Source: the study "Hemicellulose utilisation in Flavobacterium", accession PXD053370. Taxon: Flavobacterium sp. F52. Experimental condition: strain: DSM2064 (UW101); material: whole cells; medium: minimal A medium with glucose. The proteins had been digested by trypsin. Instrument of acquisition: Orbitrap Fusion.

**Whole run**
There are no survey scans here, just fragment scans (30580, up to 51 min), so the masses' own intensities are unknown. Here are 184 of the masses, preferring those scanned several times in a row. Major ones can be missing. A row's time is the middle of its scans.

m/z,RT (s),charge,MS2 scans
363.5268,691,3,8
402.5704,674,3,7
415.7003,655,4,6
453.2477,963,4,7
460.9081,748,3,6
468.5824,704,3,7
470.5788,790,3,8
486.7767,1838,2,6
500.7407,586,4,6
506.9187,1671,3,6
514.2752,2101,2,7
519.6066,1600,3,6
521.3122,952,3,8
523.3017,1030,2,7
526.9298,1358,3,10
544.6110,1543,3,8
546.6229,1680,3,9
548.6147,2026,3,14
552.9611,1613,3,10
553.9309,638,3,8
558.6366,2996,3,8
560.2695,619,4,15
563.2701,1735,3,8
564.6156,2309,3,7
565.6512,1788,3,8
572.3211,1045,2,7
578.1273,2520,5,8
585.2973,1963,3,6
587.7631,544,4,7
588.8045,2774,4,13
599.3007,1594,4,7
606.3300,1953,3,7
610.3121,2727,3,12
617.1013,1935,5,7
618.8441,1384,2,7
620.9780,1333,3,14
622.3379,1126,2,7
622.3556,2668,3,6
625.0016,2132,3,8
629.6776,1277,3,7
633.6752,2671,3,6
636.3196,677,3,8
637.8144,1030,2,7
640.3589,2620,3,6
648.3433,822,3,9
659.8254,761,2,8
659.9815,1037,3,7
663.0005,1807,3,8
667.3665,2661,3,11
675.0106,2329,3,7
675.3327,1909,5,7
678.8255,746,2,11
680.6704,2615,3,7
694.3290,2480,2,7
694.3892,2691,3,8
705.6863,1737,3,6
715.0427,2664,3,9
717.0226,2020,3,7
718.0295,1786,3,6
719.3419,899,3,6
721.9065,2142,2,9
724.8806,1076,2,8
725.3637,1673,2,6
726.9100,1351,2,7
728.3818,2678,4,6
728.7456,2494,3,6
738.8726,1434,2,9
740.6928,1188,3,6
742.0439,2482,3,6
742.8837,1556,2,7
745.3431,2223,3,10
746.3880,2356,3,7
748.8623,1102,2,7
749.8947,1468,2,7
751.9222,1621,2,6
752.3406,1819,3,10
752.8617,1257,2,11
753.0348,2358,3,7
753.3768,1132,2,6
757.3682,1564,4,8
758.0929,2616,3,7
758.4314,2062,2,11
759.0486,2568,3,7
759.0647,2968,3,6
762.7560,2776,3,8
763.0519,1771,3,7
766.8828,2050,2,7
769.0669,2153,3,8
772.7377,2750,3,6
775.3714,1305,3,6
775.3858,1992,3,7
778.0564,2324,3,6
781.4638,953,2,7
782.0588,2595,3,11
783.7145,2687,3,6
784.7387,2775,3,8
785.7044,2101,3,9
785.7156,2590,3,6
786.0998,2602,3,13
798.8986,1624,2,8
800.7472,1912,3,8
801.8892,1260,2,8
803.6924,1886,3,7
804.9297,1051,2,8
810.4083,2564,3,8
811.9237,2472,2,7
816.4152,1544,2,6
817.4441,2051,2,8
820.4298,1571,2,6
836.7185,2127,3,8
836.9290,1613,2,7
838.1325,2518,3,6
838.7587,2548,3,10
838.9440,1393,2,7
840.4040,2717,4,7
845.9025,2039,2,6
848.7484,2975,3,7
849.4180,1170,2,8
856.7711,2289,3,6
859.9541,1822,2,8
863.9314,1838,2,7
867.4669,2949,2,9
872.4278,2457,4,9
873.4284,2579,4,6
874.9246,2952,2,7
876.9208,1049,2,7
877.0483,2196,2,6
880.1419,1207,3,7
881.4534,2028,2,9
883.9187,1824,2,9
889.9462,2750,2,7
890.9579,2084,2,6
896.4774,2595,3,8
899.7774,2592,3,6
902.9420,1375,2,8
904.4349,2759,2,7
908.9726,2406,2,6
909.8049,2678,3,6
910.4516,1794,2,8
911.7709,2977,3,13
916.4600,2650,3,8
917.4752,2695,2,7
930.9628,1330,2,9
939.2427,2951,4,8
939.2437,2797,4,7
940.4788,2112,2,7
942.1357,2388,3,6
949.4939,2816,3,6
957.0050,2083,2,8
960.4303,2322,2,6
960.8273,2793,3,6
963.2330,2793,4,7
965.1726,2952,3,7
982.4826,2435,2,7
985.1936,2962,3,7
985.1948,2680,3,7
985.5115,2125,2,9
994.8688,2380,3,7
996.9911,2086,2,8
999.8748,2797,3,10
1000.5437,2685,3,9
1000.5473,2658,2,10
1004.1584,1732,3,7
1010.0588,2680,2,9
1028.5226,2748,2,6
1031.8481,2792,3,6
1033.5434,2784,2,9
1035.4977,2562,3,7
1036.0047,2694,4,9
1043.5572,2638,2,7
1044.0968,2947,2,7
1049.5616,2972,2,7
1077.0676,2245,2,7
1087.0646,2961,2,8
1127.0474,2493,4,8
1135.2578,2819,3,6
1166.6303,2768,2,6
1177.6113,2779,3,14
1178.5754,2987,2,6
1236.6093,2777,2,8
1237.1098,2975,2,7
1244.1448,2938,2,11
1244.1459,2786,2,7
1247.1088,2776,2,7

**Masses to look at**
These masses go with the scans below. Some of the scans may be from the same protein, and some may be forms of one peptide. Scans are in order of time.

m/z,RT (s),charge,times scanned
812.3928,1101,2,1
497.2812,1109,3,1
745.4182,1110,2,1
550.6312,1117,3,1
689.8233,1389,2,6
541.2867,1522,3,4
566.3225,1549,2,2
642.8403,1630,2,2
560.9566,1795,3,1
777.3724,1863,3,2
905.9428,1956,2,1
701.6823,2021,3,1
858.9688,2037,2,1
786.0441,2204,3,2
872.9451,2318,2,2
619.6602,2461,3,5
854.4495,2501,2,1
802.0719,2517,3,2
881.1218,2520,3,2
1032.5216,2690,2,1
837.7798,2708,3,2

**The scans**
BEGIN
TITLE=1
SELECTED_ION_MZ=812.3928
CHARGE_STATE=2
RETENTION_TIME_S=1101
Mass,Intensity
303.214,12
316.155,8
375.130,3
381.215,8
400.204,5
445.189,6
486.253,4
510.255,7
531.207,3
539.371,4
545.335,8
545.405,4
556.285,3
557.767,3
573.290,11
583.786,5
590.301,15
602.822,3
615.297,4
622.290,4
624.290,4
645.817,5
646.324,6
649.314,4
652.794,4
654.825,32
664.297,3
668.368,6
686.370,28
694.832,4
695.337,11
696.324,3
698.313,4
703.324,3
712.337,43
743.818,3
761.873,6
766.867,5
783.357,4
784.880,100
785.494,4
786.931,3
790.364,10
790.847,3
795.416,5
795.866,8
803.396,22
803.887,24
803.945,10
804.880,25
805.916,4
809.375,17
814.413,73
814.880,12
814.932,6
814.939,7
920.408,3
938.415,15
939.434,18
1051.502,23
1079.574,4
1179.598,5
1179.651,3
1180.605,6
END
Ion assignments: y(3) +FSK (381.215), y(4) +E (510.255), y(5) +N (624.290), y(6) +A (695.337), y(7) +N (809.375), y(8) +E (938.415), y(9) +I (1051.502), y(10) +K (1179.598), y(10)^2 (590.301), y(11)^2 +E (654.825), y(12)^2 +D (712.337), y(13)^2 +V (761.873), b(3) +TVD (316.155), b(4) +E (445.189), b(5) +K (573.290), b(6) +I (686.370), b(10)^2 (557.767), b(11)^2 +E (622.290), y(8)-H2O (920.408), y(11)-H2O^2 (645.817), y(12)-H2O^2 (703.324), b(6)-H2O (668.368), p-H2O^2 (803.396), p-NH3^2 (803.887), internal DEKI (486.253), y(11)-H2O^2 isotope (646.324), y(10) isotope (1180.605)
Leading candidate: TVDEKIENANEFSK
Est. probability: 0.99
Not ruled out: n/a

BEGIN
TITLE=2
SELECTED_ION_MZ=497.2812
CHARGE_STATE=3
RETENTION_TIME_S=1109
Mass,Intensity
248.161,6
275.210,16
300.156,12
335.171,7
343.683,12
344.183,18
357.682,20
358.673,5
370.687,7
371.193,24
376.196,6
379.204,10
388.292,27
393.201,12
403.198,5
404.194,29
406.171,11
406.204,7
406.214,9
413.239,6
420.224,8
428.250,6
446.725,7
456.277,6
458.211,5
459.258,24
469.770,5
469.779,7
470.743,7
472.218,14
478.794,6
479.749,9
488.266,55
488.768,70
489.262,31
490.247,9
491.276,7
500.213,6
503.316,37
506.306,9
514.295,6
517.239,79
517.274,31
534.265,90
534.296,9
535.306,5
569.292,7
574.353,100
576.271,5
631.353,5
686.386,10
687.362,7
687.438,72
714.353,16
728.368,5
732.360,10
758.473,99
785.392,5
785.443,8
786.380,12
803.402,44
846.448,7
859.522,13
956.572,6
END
Ion assignments: y(2) +KK (275.210), y(3) +L (388.292), y(4) +D (503.316), y(5) +A (574.353), y(6) +I (687.438), y(7) +A (758.473), y(8) +T (859.522), y(9) +P (956.572), y(9)^2 (478.794), b(3) +KQY (420.224), b(4) +N (534.265), b(6) +PT (732.360), b(7) +A (803.402), y(9)-H2O^2 (469.779), b(3)-NH3 (403.198), b(4)-NH3 (517.239), b(6)-H2O (714.353), b(6)-H2O^2 (357.682), b(7)-H2O (785.392), b(7)-NH3 (786.380), b(7)-H2O^2 (393.201), p-H2O^3 (491.276), internal IAD (300.156), internal AIAD (371.193), internal QYN (406.171), internal IADL (413.239), internal ADLK (428.250), internal PTAIAD (569.292)
Leading candidate: KQYNPTAIADLKK
Est. probability: 0.99
Not ruled out: n/a

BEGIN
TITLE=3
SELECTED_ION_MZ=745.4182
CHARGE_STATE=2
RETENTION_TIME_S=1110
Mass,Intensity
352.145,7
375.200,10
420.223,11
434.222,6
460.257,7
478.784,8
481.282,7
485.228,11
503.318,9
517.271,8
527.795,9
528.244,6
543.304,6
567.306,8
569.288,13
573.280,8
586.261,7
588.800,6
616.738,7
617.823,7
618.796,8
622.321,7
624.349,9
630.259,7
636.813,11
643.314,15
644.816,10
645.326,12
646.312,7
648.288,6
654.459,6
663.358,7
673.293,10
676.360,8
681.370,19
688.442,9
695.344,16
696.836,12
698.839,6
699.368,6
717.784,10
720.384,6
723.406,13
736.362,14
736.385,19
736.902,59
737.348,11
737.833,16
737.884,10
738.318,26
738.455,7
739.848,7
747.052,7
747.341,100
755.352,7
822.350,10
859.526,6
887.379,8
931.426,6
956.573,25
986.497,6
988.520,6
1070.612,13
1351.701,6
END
Same neutral mass as scan 2, in a different charge state and at about the same time. The peaks in common include that scan's b(3), y(4), y(8), y(9) and y(9)^2.
Ion assignments: y(4) (503.318), y(8) (859.526), y(9) +P (956.573), y(9)^2 (478.784), y(10) +N (1070.612), y(12)^2 +QY (681.370), b(3) +KQY (420.223), b(12)-H2O^2 (663.358), p-NH3^2 (736.902), internal PTAIAD (569.288)
Leading candidate: KQYNPTAIADLKK
Est. probability: 0.90
Not ruled out: n/a

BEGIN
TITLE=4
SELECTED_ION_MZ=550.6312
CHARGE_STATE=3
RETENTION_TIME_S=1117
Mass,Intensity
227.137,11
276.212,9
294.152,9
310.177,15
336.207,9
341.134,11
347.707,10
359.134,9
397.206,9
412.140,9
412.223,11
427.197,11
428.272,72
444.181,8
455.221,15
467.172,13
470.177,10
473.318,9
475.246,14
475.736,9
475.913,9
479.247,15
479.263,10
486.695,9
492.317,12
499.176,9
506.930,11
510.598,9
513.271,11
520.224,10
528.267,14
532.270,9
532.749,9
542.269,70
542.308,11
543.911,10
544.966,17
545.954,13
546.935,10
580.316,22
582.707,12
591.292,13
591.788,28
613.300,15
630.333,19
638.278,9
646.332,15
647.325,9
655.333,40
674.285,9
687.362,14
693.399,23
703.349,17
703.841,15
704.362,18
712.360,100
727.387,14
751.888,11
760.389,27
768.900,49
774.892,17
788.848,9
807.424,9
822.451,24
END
Ion assignments: y(2) +YK (310.177), y(4) +NR (580.316), y(5) +L (693.399), y(6) +E (822.451), y(9)^2 +TEE (591.292), y(10)^2 +K (655.333), y(11)^2 +N (712.360), y(11)^3 (475.246), y(12)^2 +L (768.900), b(8)^2 (479.247), y(10)-H2O^2 (646.332), y(11)-H2O^2 (703.349), y(11)-NH3^2 (703.841), y(12)-NH3^2 (760.389), p-NH3^3 (544.966)
Leading candidate: LLNKTEEELNRYK
Est. probability: 0.99
Not ruled out: n/a

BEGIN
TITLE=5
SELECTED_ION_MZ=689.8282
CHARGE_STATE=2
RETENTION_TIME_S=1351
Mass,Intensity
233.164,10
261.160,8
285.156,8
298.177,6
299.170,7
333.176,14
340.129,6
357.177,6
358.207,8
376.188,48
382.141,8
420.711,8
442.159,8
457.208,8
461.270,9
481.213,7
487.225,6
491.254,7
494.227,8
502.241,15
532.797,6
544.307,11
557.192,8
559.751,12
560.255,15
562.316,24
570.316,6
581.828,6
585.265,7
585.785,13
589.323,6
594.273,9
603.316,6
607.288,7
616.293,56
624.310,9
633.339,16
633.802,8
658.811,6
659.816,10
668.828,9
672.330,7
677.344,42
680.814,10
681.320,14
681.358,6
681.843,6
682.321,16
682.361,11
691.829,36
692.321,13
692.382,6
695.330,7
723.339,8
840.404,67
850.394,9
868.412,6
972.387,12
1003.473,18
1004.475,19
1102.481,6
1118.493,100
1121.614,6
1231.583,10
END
Ion assignments: y(3) +GEK (333.176), y(4) +K (461.270), y(5) +T (562.316), y(6) +D (677.344), y(7) +Y (840.404), y(7)^2 (420.711), y(8) +Y (1003.473), y(8)^2 (502.241), y(9) +D (1118.493), y(9)^2 (559.751), y(10) +L (1231.583), y(10)^2 (616.293), b(2) +FL (261.160), b(3) +D (376.188), y(5)-H2O (544.307), y(10)-H2O^2 (607.288), a(2) (233.164), p-H2O^2 (680.814), p-NH3^2 (681.320), internal DYY (442.159), y(9)^2 isotope (560.255), y(8) isotope (1004.475)
Leading candidate: FLDYYDTKGEK
Est. probability: 0.99
Not ruled out: n/a
From: Sulfite reductase (Ferredoxin) (NU08_1104, A0A444W3W2, Flavobacterium anhuiense)

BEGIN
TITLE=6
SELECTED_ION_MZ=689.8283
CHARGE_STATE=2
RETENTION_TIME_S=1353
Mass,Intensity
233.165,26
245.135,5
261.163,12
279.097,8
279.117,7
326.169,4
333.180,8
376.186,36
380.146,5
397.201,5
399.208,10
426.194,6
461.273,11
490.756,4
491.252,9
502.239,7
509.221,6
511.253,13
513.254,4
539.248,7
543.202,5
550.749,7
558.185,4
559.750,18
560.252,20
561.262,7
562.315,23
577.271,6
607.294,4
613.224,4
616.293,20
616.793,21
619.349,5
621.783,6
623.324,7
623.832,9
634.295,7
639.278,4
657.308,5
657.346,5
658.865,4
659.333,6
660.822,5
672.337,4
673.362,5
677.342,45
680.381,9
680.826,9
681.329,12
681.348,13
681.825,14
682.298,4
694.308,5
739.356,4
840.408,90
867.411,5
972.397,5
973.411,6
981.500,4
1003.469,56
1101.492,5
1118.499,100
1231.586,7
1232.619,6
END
The same precursor as scan 5 and at about the same time. The peaks in common include that scan's y(6), y(7), y(8), y(8)^2, y(9), y(9)^2, y(10) and y(10)^2.
Ion assignments: y(3) +GEK (333.180), y(4) +K (461.273), y(5) +T (562.315), y(6) +D (677.342), y(7) +Y (840.408), y(8) +Y (1003.469), y(8)^2 (502.239), y(9) +D (1118.499), y(9)^2 (559.750), y(10) +L (1231.586), y(10)^2 (616.293), b(2) +FL (261.163), b(3) +D (376.186), b(4) +Y (539.248), y(6)-H2O (659.333), y(9)-NH3 (1101.492), y(9)-H2O^2 (550.749), y(10)-H2O^2 (607.294), a(2) (233.165), a(4) (511.253), p-H2O^2 (680.826), p-NH3^2 (681.329), internal DY (279.097), internal YDT (380.146), y(9)^2 isotope (560.252), y(10)^2 isotope (616.793), p-NH3^2 isotope (681.825)
Leading candidate: FLDYYDTKGEK
Est. probability: 0.99
Not ruled out: n/a
From: Sulfite reductase (Ferredoxin) (NU08_1104, A0A444W3W2, Flavobacterium anhuiense)

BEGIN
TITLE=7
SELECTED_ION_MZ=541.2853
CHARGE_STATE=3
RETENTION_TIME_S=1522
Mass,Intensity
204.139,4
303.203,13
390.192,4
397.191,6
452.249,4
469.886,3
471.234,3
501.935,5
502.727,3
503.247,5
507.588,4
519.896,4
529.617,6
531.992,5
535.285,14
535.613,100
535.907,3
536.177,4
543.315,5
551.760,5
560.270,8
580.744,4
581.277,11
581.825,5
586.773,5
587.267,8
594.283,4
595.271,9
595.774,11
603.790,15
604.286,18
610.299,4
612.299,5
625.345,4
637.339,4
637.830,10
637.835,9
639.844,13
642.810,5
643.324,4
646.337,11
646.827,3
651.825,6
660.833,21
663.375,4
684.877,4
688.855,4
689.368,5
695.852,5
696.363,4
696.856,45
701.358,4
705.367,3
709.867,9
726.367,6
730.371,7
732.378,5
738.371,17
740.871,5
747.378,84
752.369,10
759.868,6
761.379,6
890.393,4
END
Ion assignments: y(3) +VGK (303.203), y(10)^2 (581.825), y(12)^2 +DD (696.856), y(13)^2 +T (747.378), b(8)^2 (503.247), b(9)^2 +N (560.270), b(10)^2 +S (603.790), b(12)^2 +IV (709.867), b(13)^2 +G (738.371), b(9)-NH3^2 (551.760), b(10)-NH3^2 (595.271), b(11)-NH3^2 (651.825), b(12)-NH3^2 (701.358), p-H2O^3 (535.285), p-NH3^3 (535.613), b(10)-NH3^2 isotope (595.774), b(10)^2 isotope (604.286)
Leading candidate: KTDDRLEFNSIVGK
Est. probability: 0.99
Not ruled out: n/a

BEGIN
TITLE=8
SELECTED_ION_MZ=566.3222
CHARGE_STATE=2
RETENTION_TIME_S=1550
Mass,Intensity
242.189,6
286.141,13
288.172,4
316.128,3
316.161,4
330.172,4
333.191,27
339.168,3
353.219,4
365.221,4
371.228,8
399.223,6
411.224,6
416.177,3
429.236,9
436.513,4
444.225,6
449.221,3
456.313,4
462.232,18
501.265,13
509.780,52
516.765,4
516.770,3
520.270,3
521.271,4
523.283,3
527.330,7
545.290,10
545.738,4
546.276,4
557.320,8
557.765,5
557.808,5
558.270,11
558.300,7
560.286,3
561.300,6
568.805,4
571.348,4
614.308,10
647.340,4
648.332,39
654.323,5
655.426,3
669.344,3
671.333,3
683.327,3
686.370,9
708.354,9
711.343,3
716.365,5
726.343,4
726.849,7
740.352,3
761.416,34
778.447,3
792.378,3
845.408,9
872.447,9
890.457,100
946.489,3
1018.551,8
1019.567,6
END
Ion assignments: y(2) +WK (333.191), y(3) +E (462.232), y(4) +V (561.300), y(5) +S (648.332), y(6) +L (761.416), y(7) +E (890.457), y(8) +K (1018.551), y(8)^2 (509.780), b(3) +LKE (371.228), b(5) +LS (571.348), y(2)-NH3 (316.161), y(3)-H2O (444.225), y(7)-H2O (872.447), y(8)-NH3^2 (501.265), b(3)-H2O (353.219), p-H2O^2 (557.320), p-NH3^2 (557.808), internal EW (316.128)
Leading candidate: LKELSVEWK
Est. probability: 0.99
Not ruled out: n/a
From: Adenylosuccinate lyase (purB, A0A1G5I344, Flavobacterium anhuiense)

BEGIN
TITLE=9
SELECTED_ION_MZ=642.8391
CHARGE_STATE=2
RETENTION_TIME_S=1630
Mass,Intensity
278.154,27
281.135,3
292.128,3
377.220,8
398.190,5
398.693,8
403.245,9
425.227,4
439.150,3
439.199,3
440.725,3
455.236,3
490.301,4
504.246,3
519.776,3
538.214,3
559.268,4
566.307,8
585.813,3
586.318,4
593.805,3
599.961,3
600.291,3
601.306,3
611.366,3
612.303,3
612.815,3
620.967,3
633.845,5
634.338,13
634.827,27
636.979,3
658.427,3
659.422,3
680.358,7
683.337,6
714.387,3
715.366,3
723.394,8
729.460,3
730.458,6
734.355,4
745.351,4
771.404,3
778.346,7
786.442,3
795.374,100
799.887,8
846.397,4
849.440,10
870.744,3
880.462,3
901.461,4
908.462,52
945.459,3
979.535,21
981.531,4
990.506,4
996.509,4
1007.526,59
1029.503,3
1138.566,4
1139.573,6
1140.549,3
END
Ion assignments: y(2) +MK (278.154), y(3) +V (377.220), y(4) +L (490.301), y(8) (1029.503), b(3) +RVF (403.245), b(4) +Y (566.307), b(6) +ND (795.374), b(6)^2 (398.190), b(7) +L (908.462), b(8) +V (1007.526), b(9) +M (1138.566), b(6)-NH3 (778.346), b(8)-NH3 (990.506), a(7) (880.462), a(8) (979.535)
Leading candidate: RVFYNDLVMK
Est. probability: 0.99
Not ruled out: n/a

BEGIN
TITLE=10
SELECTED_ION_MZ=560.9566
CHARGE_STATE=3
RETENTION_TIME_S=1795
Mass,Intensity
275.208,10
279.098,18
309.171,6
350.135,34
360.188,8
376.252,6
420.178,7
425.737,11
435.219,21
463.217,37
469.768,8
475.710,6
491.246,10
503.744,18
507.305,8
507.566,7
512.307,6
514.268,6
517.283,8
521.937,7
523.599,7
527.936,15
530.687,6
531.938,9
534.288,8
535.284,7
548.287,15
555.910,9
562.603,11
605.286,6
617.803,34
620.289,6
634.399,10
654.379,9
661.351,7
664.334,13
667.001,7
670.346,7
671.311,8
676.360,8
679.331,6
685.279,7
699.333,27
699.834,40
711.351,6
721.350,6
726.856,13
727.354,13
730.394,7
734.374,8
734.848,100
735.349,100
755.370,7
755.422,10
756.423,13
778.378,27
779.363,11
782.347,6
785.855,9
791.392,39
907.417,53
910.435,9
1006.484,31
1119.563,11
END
Ion assignments: y(2) +KK (275.208), y(4) +EM (535.284), y(5) +E (664.334), y(6) +N (778.378), y(7) +E (907.417), y(8) +V (1006.484), y(8)^2 (503.744), y(9) +I (1119.563), y(10)^2 +D (617.803), y(11)^2 +Y (699.333), y(12)^2 +A (734.848), y(13)^2 +L (791.392), y(4)-H2O (517.283), b(7)-H2O (756.423), internal AYD (350.135), internal LAYD (463.217), internal YDIV (491.246), y(11)^2 isotope (699.834), y(12)^2 isotope (735.349)
Leading candidate: VLAYDIVENEEMKK
Est. probability: 0.99
Not ruled out: n/a
From: D-isomer specific 2-hydroxyacid dehydrogenase (NU08_1224, A0A444W0Z3, Flavobacterium anhuiense)

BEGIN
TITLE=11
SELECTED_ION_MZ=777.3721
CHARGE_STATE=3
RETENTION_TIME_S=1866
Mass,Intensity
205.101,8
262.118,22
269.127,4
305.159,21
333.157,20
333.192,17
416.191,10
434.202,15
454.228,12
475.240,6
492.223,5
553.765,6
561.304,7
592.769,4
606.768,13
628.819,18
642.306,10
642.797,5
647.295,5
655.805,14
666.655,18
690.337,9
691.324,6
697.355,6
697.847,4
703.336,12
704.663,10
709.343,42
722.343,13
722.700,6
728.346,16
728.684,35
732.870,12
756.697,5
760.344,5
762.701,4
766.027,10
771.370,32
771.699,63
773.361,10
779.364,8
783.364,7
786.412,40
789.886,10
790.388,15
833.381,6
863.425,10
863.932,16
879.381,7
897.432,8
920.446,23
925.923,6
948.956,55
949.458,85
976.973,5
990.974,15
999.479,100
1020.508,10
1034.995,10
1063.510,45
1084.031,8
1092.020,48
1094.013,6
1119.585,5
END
Ion assignments: y(2) +WK (333.192), y(4) +ID (561.304), y(6) +PQ (786.412), y(7)^2 +Y (475.240), y(8) +A (1020.508), y(9) +V (1119.585), y(10)^2 +H (628.819), y(11)^2 +H (697.355), y(12)^2 +A (732.870), y(13)^2 +N (789.886), y(14)^2 +F (863.425), y(15)^2 +N (920.446), y(16)^2 +G (948.956), y(18)^2 +AT (1034.995), y(18)^3 (690.337), y(19)^2 +G (1063.510), y(19)^3 (709.343), y(20)^2 +G (1092.020), y(20)^3 (728.346), b(2) +FG (205.101), b(3) +G (262.118), b(4) +A (333.157), b(5) +T (434.202), b(13)^2 (655.805), b(14)^2 +A (691.324), b(19)^2 (999.479), y(17)-NH3^2 (990.974), b(5)-H2O (416.191), b(13)-NH3^2 (647.295), a(4) (305.159), p-H2O^3 (771.370), p-NH3^3 (771.699), internal PQID (454.228), y(20)^3 isotope (728.684), y(13)^2 isotope (790.388), y(14)^2 isotope (863.932), y(16)^2 isotope (949.458)
Leading candidate: FGGATGNFNAHHVAYPQIDWK
Est. probability: 0.99
Not ruled out: n/a
From: Adenylosuccinate lyase (purB, A0A1G5I344, Flavobacterium anhuiense)

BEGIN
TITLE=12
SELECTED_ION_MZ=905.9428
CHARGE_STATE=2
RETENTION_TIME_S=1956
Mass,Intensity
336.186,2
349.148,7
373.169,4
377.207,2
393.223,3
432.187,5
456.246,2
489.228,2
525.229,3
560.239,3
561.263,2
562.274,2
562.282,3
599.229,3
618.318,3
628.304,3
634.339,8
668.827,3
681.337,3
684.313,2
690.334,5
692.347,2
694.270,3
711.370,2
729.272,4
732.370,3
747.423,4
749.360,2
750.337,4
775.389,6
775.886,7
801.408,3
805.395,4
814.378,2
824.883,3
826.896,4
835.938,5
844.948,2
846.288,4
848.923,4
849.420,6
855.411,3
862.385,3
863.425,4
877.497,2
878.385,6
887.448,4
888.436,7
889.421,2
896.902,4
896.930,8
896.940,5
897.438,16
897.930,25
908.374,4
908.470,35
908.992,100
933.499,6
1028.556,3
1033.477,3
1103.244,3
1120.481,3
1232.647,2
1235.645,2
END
Ion assignments: y(3) +TEK (377.207), y(5) +KE (634.339), y(6) +I (747.423), y(7) +W (933.499), y(10) +DAL (1232.647), y(13)^2 +STE (775.389), y(14)^2 +F (848.923), b(3) +NFS (349.148), b(6) +TED (694.270), b(8) +AL (878.385), b(4)-H2O (432.187), p-H2O^2 (896.940), p-NH3^2 (897.438), y(13)^2 isotope (775.886), y(14)^2 isotope (849.420)
Leading candidate: NFSTEDALWIKETEK
Est. probability: 0.99
Not ruled out: n/a
From: Adenylosuccinate lyase (purB, A0A1G5I344, Flavobacterium anhuiense)

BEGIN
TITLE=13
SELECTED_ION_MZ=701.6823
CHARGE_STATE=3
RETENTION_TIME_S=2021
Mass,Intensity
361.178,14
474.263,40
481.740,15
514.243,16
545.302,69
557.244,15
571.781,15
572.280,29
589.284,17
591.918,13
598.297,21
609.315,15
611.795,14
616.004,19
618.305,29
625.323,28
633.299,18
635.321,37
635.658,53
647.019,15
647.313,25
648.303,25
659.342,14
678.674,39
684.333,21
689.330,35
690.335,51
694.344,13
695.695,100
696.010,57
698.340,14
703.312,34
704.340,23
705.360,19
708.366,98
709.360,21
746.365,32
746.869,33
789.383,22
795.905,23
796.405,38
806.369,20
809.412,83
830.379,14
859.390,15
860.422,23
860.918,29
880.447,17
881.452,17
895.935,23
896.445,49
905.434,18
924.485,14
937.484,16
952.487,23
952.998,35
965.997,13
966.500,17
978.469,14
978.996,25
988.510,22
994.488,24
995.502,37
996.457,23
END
Ion assignments: no ion series assigned
Leading candidate: no reliable match

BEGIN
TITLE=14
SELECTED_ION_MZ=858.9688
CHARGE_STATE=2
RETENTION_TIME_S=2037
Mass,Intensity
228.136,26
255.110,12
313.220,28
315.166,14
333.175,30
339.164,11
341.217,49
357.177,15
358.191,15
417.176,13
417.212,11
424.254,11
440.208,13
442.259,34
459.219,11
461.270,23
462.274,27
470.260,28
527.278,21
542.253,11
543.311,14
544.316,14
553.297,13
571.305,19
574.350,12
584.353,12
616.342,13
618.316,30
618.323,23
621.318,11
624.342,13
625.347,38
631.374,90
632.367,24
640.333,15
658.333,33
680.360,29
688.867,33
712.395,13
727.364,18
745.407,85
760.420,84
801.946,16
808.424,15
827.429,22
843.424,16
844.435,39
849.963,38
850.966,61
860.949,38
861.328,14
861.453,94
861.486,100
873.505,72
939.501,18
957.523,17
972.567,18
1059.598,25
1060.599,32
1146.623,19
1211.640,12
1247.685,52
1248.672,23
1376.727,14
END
Ion assignments: y(3) +EGK (333.175), y(4) +K (461.270), y(5) +L (574.350), y(6) +G (631.374), y(7) +E (760.420), y(8) +I (873.505), y(9) +V (972.567), y(10) +S (1059.598), y(11) +S (1146.623), y(12) +T (1247.685), y(12)^2 (624.342), y(13) +E (1376.727), y(13)^2 (688.867), y(14)^2 +I (745.407), y(15)^2 +L (801.946), b(3) +GGL (228.136), b(4) +I (341.217), b(5) +E (470.260), b(6) +T (571.305), b(7) +S (658.333), b(9) +SV (844.435), b(10) +I (957.523), y(3)-H2O (315.166), y(13)-NH3^2 (680.360), b(6)-H2O (553.297), b(7)-H2O (640.333), b(8)-H2O (727.364), b(10)-H2O (939.501), a(4) (313.220), a(6) (543.311), p-H2O^2 (849.963), y(10) isotope (1060.599)
Leading candidate: GGLIETSSVIEGLKEGK
Est. probability: 0.99
Not ruled out: n/a
From: D-isomer specific 2-hydroxyacid dehydrogenase (NU08_1224, A0A444W0Z3, Flavobacterium anhuiense)

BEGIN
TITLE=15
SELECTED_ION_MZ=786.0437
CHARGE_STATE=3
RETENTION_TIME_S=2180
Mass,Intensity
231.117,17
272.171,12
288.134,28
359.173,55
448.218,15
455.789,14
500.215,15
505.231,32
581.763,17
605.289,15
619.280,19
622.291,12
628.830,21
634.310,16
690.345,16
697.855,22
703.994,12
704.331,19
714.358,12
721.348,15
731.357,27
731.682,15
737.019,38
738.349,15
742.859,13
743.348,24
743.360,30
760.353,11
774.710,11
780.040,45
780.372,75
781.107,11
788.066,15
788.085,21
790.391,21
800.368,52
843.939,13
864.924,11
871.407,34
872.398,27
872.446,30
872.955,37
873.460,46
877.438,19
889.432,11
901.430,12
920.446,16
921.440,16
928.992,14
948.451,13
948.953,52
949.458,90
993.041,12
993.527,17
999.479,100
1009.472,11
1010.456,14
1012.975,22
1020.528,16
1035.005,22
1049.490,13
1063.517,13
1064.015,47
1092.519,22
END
Relative to scan 11, the neutral mass is about 26.01 Da heavier. Shared peaks include scan 11's y(8), y(10)^2, y(15)^2, y(16)^2, y(18)^2 and y(19)^2. Moved by the same mass, divided by the ion's charge: that scan's b(2) to 231.117, b(3) to 288.134, b(4) to 359.173, b(14)^2 to 704.331.
Ion assignments: y(3) +DWK (448.218), y(8) (1020.528), y(10)^2 +HV (628.830), y(15)^2 (920.446), y(16)^2 +G (948.953), y(17)^2 +T (999.479), y(18)^2 +A (1035.005), y(19)^2 +G (1063.517), b(2) +(+26)-FG (231.117), b(3) +G (288.134), b(4) +A (359.173), b(12)^2 (619.280), b(14)^2 +VA (704.331), b(8)-H2O (760.353), p-H2O^3 (780.040), p-NH3^3 (780.372), y(16)^2 isotope (949.458)
Leading candidate: (+26)-FGGATGNFNAHHVAYPQIDWK
Est. probability: 0.85
Not ruled out: other (0.15)
From: Adenylosuccinate lyase (purB, A0A1G5I344, Flavobacterium anhuiense)

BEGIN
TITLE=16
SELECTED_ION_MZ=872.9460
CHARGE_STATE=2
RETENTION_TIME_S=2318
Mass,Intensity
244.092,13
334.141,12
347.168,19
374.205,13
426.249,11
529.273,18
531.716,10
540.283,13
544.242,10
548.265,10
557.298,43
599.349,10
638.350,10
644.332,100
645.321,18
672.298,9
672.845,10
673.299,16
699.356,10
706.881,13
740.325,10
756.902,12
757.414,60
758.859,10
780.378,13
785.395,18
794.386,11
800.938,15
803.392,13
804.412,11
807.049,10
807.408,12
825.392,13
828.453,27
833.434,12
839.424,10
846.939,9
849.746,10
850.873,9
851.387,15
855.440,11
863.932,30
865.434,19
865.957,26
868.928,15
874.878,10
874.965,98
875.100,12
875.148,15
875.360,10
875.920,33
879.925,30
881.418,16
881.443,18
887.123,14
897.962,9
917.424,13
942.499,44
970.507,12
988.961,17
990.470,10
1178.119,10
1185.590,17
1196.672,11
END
Ion assignments: y(3) +DGR (347.168), y(5) +PI (557.298), y(6) +S (644.332), y(7) +I (757.414), y(8) +A (828.453), y(9) +N (942.499), y(14)^2 (756.902), b(3) +MTT (334.141), b(7) (803.392), b(8) +N (917.424), y(5)-NH3 (540.283), b(5)-NH3 (544.242), b(6)-H2O (672.298), p-H2O^2 (863.932)
Leading candidate: MTTLNELNAISPIDGR
Est. probability: 0.99
Not ruled out: n/a
From: Adenylosuccinate lyase (purB, A0A1G5I344, Flavobacterium anhuiense)

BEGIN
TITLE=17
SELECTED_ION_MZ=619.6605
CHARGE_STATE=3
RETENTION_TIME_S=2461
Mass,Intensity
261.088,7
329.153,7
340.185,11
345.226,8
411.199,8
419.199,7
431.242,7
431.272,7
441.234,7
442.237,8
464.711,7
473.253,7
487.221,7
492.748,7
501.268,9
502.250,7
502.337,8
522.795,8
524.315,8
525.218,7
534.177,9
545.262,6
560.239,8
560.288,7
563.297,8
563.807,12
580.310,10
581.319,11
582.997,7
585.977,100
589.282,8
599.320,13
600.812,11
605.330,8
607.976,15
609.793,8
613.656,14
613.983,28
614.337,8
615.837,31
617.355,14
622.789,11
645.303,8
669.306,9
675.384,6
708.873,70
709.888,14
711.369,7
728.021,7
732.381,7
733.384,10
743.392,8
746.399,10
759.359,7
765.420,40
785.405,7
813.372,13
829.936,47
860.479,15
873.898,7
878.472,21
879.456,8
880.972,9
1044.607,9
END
Ion assignments: y(4) (502.337), y(5) +D (617.355), y(6) +D (732.381), y(7) +K (860.479), y(9) +LA (1044.607), y(9)^2 (522.795), y(10)^2 +D (580.310), y(11)^2 +A (615.837), y(12)^2 +W (708.873), y(13)^2 +L (765.420), y(14)^2 +E (829.936), y(15)^2 +P (878.472), y(15)^3 (585.977), b(4) (441.234), b(7) +WAD (813.372), b(10)^2 +LAK (563.297), b(14)^2 (785.405), b(12)-H2O^2 (669.306), p-H2O^3 (613.656), p-NH3^3 (613.983), internal PEL (340.185)
Leading candidate: TPELWADLAKDDITLR
Est. probability: 0.99
Not ruled out: n/a
From: Sulfite reductase (Ferredoxin) (NU08_1104, A0A444W3W2, Flavobacterium anhuiense)

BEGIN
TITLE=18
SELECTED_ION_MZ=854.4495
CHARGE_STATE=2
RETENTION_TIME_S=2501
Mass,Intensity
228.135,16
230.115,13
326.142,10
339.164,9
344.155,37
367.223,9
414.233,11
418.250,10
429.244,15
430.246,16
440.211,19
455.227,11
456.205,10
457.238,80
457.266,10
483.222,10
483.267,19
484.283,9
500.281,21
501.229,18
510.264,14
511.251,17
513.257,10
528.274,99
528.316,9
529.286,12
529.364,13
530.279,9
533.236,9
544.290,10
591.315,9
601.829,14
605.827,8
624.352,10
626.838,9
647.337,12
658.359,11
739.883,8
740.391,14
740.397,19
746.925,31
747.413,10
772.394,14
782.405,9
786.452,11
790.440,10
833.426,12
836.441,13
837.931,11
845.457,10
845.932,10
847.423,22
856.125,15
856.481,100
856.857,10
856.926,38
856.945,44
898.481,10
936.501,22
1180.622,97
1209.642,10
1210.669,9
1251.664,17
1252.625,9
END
Ion assignments: y(8) (936.501), y(10) +PF (1180.622), y(11) +A (1251.664), b(2) +TQ (230.115), b(3) +N (344.155), b(4) +L (457.238), b(5) +A (528.274), b(7) +PF (772.394), b(3)-H2O (326.142), b(4)-NH3 (440.211), b(5)-H2O (510.264), b(5)-NH3 (511.251), a(4) (429.244), a(5) (500.281), p-NH3^2 (845.932)
Leading candidate: TQNLAPFFSEEALIK
Est. probability: 0.90
Not ruled out: n/a
From: Adenylosuccinate lyase (purB, A0A1G5I344, Flavobacterium anhuiense)

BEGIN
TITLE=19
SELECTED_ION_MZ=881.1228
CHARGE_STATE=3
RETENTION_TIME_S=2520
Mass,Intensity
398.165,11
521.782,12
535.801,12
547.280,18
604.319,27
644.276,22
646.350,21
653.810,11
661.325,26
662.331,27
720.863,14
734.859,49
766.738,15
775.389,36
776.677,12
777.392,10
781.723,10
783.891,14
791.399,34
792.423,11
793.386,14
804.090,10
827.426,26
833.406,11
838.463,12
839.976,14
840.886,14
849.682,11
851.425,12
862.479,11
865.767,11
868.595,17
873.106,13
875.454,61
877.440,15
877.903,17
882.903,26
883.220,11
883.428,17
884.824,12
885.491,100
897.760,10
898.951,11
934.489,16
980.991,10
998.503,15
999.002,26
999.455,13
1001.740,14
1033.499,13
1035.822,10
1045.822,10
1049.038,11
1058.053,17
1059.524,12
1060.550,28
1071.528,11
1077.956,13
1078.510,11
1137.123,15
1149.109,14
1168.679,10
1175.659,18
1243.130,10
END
Ion assignments: y(5) (547.280), y(6) +V (646.350), y(7) +E (775.389), y(10) +ATL (1060.550), y(21)^2 (1149.109), b(12)^2 (661.325), b(13)^2 +F (734.859), b(14)^2 +I (791.399), b(16)^2 +AT (877.440), b(18)^2 +LE (998.503), b(4)-H2O (398.165), b(18)^2 isotope (999.002)
Leading candidate: TNEAIDKNAIHNFIATLEVSDAVR
Est. probability: 0.90
Not ruled out: n/a
From: Adenylosuccinate lyase (purB, A0A1G5I344, Flavobacterium anhuiense)

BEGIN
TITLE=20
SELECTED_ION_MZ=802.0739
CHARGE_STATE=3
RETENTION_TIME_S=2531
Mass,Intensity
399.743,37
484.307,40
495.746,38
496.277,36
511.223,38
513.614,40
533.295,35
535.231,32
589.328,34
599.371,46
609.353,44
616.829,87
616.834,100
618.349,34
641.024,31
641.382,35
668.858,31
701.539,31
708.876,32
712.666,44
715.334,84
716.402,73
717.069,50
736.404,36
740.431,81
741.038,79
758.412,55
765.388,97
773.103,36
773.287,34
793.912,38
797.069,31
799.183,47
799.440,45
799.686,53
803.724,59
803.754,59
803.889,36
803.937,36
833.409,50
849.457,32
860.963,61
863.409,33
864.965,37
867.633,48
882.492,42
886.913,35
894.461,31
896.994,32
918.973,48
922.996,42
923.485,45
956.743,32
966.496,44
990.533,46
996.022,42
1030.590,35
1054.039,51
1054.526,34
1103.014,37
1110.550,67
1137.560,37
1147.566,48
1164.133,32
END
Ion assignments: y(8) (833.409), y(14)^2 (708.876), y(15)^2 +V (758.412), y(17)^2 +NV (864.965), y(19)^2 +FD (996.022), y(21)^2 +ND (1110.550), y(16)-NH3^2 (799.440), y(22)-NH3^2 (1137.560)
Leading candidate: LANDFDNVVAIKEAAGDMAQALK
Est. probability: 0.90
Not ruled out: n/a

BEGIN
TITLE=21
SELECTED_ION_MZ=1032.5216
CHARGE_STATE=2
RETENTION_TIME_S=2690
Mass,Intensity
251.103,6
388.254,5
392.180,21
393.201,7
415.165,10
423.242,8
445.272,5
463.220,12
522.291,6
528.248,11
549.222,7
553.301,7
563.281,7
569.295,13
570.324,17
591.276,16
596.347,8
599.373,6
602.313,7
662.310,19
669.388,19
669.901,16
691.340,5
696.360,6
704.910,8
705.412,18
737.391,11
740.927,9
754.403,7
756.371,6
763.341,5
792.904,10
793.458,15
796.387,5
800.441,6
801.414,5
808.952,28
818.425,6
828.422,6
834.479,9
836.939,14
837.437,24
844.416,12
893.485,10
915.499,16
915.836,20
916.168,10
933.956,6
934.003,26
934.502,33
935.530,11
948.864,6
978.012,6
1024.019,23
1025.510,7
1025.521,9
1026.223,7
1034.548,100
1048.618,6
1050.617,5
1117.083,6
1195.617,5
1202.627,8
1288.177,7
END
Ion assignments: y(3) +TFR (423.242), y(6) +KIE (793.458), y(9) +FFD (1202.627), y(12)^2 +ATV (737.391), y(13)^2 +Q (801.414), y(14)^2 +A (836.939), y(15)^2 +I (893.485), b(3) +DYI (392.180), b(4) +A (463.220), b(5) +Q (591.276), b(6) +A (662.310), y(13)-NH3^2 (792.904), y(14)-NH3^2 (828.422), b(8)-H2O (844.416), b(12)-H2O^2 (691.340), a(2) (251.103), a(5) (563.281), p-NH3^2 (1024.019), y(14)^2 isotope (837.437)
Leading candidate: DYIAQATVFFDKIETFR
Est. probability: 0.99
Not ruled out: n/a
From: Sulfite reductase (Ferredoxin) (NU08_1104, A0A444W3W2, Flavobacterium anhuiense)

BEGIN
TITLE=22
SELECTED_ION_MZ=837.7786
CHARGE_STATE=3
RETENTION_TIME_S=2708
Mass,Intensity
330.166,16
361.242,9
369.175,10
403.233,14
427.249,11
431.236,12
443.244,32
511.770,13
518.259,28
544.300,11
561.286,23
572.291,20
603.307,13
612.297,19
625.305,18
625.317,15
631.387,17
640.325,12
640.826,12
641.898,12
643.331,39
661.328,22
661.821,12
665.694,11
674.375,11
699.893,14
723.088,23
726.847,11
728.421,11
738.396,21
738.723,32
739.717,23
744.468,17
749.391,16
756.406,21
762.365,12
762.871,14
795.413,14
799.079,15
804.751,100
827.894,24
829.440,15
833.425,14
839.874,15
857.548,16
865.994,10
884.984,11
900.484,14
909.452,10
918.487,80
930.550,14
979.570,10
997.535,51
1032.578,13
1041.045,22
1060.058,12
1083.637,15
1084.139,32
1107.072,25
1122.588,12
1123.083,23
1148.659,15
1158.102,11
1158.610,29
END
Ion assignments: y(5) (631.387), y(6) +L (744.468), y(7) +I (857.548), y(12)^2 (699.893), y(16)^2 (884.984), y(18)^2 +PQ (997.535), y(19)^2 +S (1041.045), y(20)^2 +Y (1122.588), y(21)^2 +A (1158.102), y(22)^3 +P (804.751), b(4) (431.236), b(5) +S (518.259), b(13)^2 (661.328), b(14)^2 +M (726.847), b(15)^2 +A (762.365), b(16)^2 +M (827.894), a(4) (403.233), b(15)^2 isotope (762.871), y(20)^2 isotope (1123.083), y(21)^2 isotope (1158.610)
Leading candidate: VPAYSPQAVAEHAMAMILTLNRK
Est. probability: 0.99
Not ruled out: n/a
From: D-isomer specific 2-hydroxyacid dehydrogenase (NU08_1224, A0A444W0Z3, Flavobacterium anhuiense)
Probably mixed in: SEILEAIPFIGELDK/2 at m/z 837.45, with b(3) (330.166), y(5) (561.286), b(5) (572.291), b(6) (643.331), y(6) (674.375), y(8) (918.487)

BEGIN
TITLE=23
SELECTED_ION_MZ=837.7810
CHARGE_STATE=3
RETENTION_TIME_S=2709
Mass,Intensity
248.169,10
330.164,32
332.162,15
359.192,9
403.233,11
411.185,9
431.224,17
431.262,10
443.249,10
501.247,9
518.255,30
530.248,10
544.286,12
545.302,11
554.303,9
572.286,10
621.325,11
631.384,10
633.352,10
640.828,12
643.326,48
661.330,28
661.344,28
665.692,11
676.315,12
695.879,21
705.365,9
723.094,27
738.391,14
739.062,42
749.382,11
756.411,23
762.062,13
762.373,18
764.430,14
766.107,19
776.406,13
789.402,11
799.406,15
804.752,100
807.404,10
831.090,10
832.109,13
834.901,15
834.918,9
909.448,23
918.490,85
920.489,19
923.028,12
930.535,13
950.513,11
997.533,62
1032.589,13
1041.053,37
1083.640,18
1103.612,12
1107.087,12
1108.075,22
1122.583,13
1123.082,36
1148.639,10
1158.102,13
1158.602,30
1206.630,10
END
Same precursor as scan 22 and at about the same time. Shared peaks include that scan's b(13)^2, b(15)^2, y(5), y(18)^2, y(19)^2, y(20)^2, y(21)^2 and y(22)^3.
Ion assignments: y(5) (631.384), y(18)^2 (997.533), y(19)^2 +S (1041.053), y(20)^2 +Y (1122.583), y(21)^2 +A (1158.102), y(22)^2 +P (1206.630), y(22)^3 (804.752), b(4) (431.224), b(5) +S (518.255), b(13)^2 (661.330), b(15)^2 +MA (762.373), a(4) (403.233), p-NH3^3 (832.109), internal PAY (332.162), y(21)^2 isotope (1158.602)
Leading candidate: VPAYSPQAVAEHAMAMILTLNRK
Est. probability: 0.90
Not ruled out: n/a
From: D-isomer specific 2-hydroxyacid dehydrogenase (NU08_1224, A0A444W0Z3, Flavobacterium anhuiense)
Probably mixed in: SEILEAIPFIGELDK/2 at m/z 837.45, with b(3) (330.164), b(4) (443.249), b(6) (643.326), b(7) (756.411), y(8) (918.490)

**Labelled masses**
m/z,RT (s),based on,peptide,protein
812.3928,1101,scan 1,TVDEKIENANEFSK,-
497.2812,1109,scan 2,KQYNPTAIADLKK,-
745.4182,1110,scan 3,KQYNPTAIADLKK,-
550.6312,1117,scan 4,LLNKTEEELNRYK,-
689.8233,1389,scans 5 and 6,FLDYYDTKGEK,Sulfite reductase (Ferredoxin) (A0A444W3W2)
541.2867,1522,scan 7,KTDDRLEFNSIVGK,-
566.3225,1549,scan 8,LKELSVEWK,purB
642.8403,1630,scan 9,RVFYNDLVMK,-
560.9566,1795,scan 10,VLAYDIVENEEMKK,D-isomer specific 2-hydroxyacid dehydrogenase (A0A444W0Z3)
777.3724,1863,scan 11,FGGATGNFNAHHVAYPQIDWK,purB
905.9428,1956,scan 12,NFSTEDALWIKETEK,purB
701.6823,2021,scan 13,unassigned,-
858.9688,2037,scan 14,GGLIETSSVIEGLKEGK,D-isomer specific 2-hydroxyacid dehydrogenase (A0A444W0Z3)
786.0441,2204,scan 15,(+26)-FGGATGNFNAHHVAYPQIDWK,purB
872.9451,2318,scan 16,MTTLNELNAISPIDGR,purB
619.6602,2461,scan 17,TPELWADLAKDDITLR,Sulfite reductase (Ferredoxin) (A0A444W3W2)
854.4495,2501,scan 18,TQNLAPFFSEEALIK,purB
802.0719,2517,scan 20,LANDFDNVVAIKEAAGDMAQALK,-
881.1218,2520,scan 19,TNEAIDKNAIHNFIATLEVSDAVR,purB
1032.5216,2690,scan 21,DYIAQATVFFDKIETFR,Sulfite reductase (Ferredoxin) (A0A444W3W2)
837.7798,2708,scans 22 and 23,VPAYSPQAVAEHAMAMILTLNRK,D-isomer specific 2-hydroxyacid dehydrogenase (A0A444W0Z3)

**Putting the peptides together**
- Scans 5, 6, 17 and 21: 3 peptides of Sulfite reductase (Ferredoxin) (NU08_1104, A0A444W3W2, Flavobacterium anhuiense). These scans cover residues 104-119, 523-533 and 673-689 of its 696 residues.
- Scans 8, 11, 12, 15, 16, 18 and 19: 6 peptides of Adenylosuccinate lyase (purB, A0A1G5I344, Flavobacterium anhuiense). These scans cover residues 1-16, 21-35, 73-87, 153-161, 206-226 and 411-434 of its 448 residues.
- Scans 10, 14, 22 and 23: 3 peptides of D-isomer specific 2-hydroxyacid dehydrogenase (NU08_1224, A0A444W0Z3, Flavobacterium anhuiense). These scans cover residues 98-120, 171-184 and 236-252 of its 333 residues.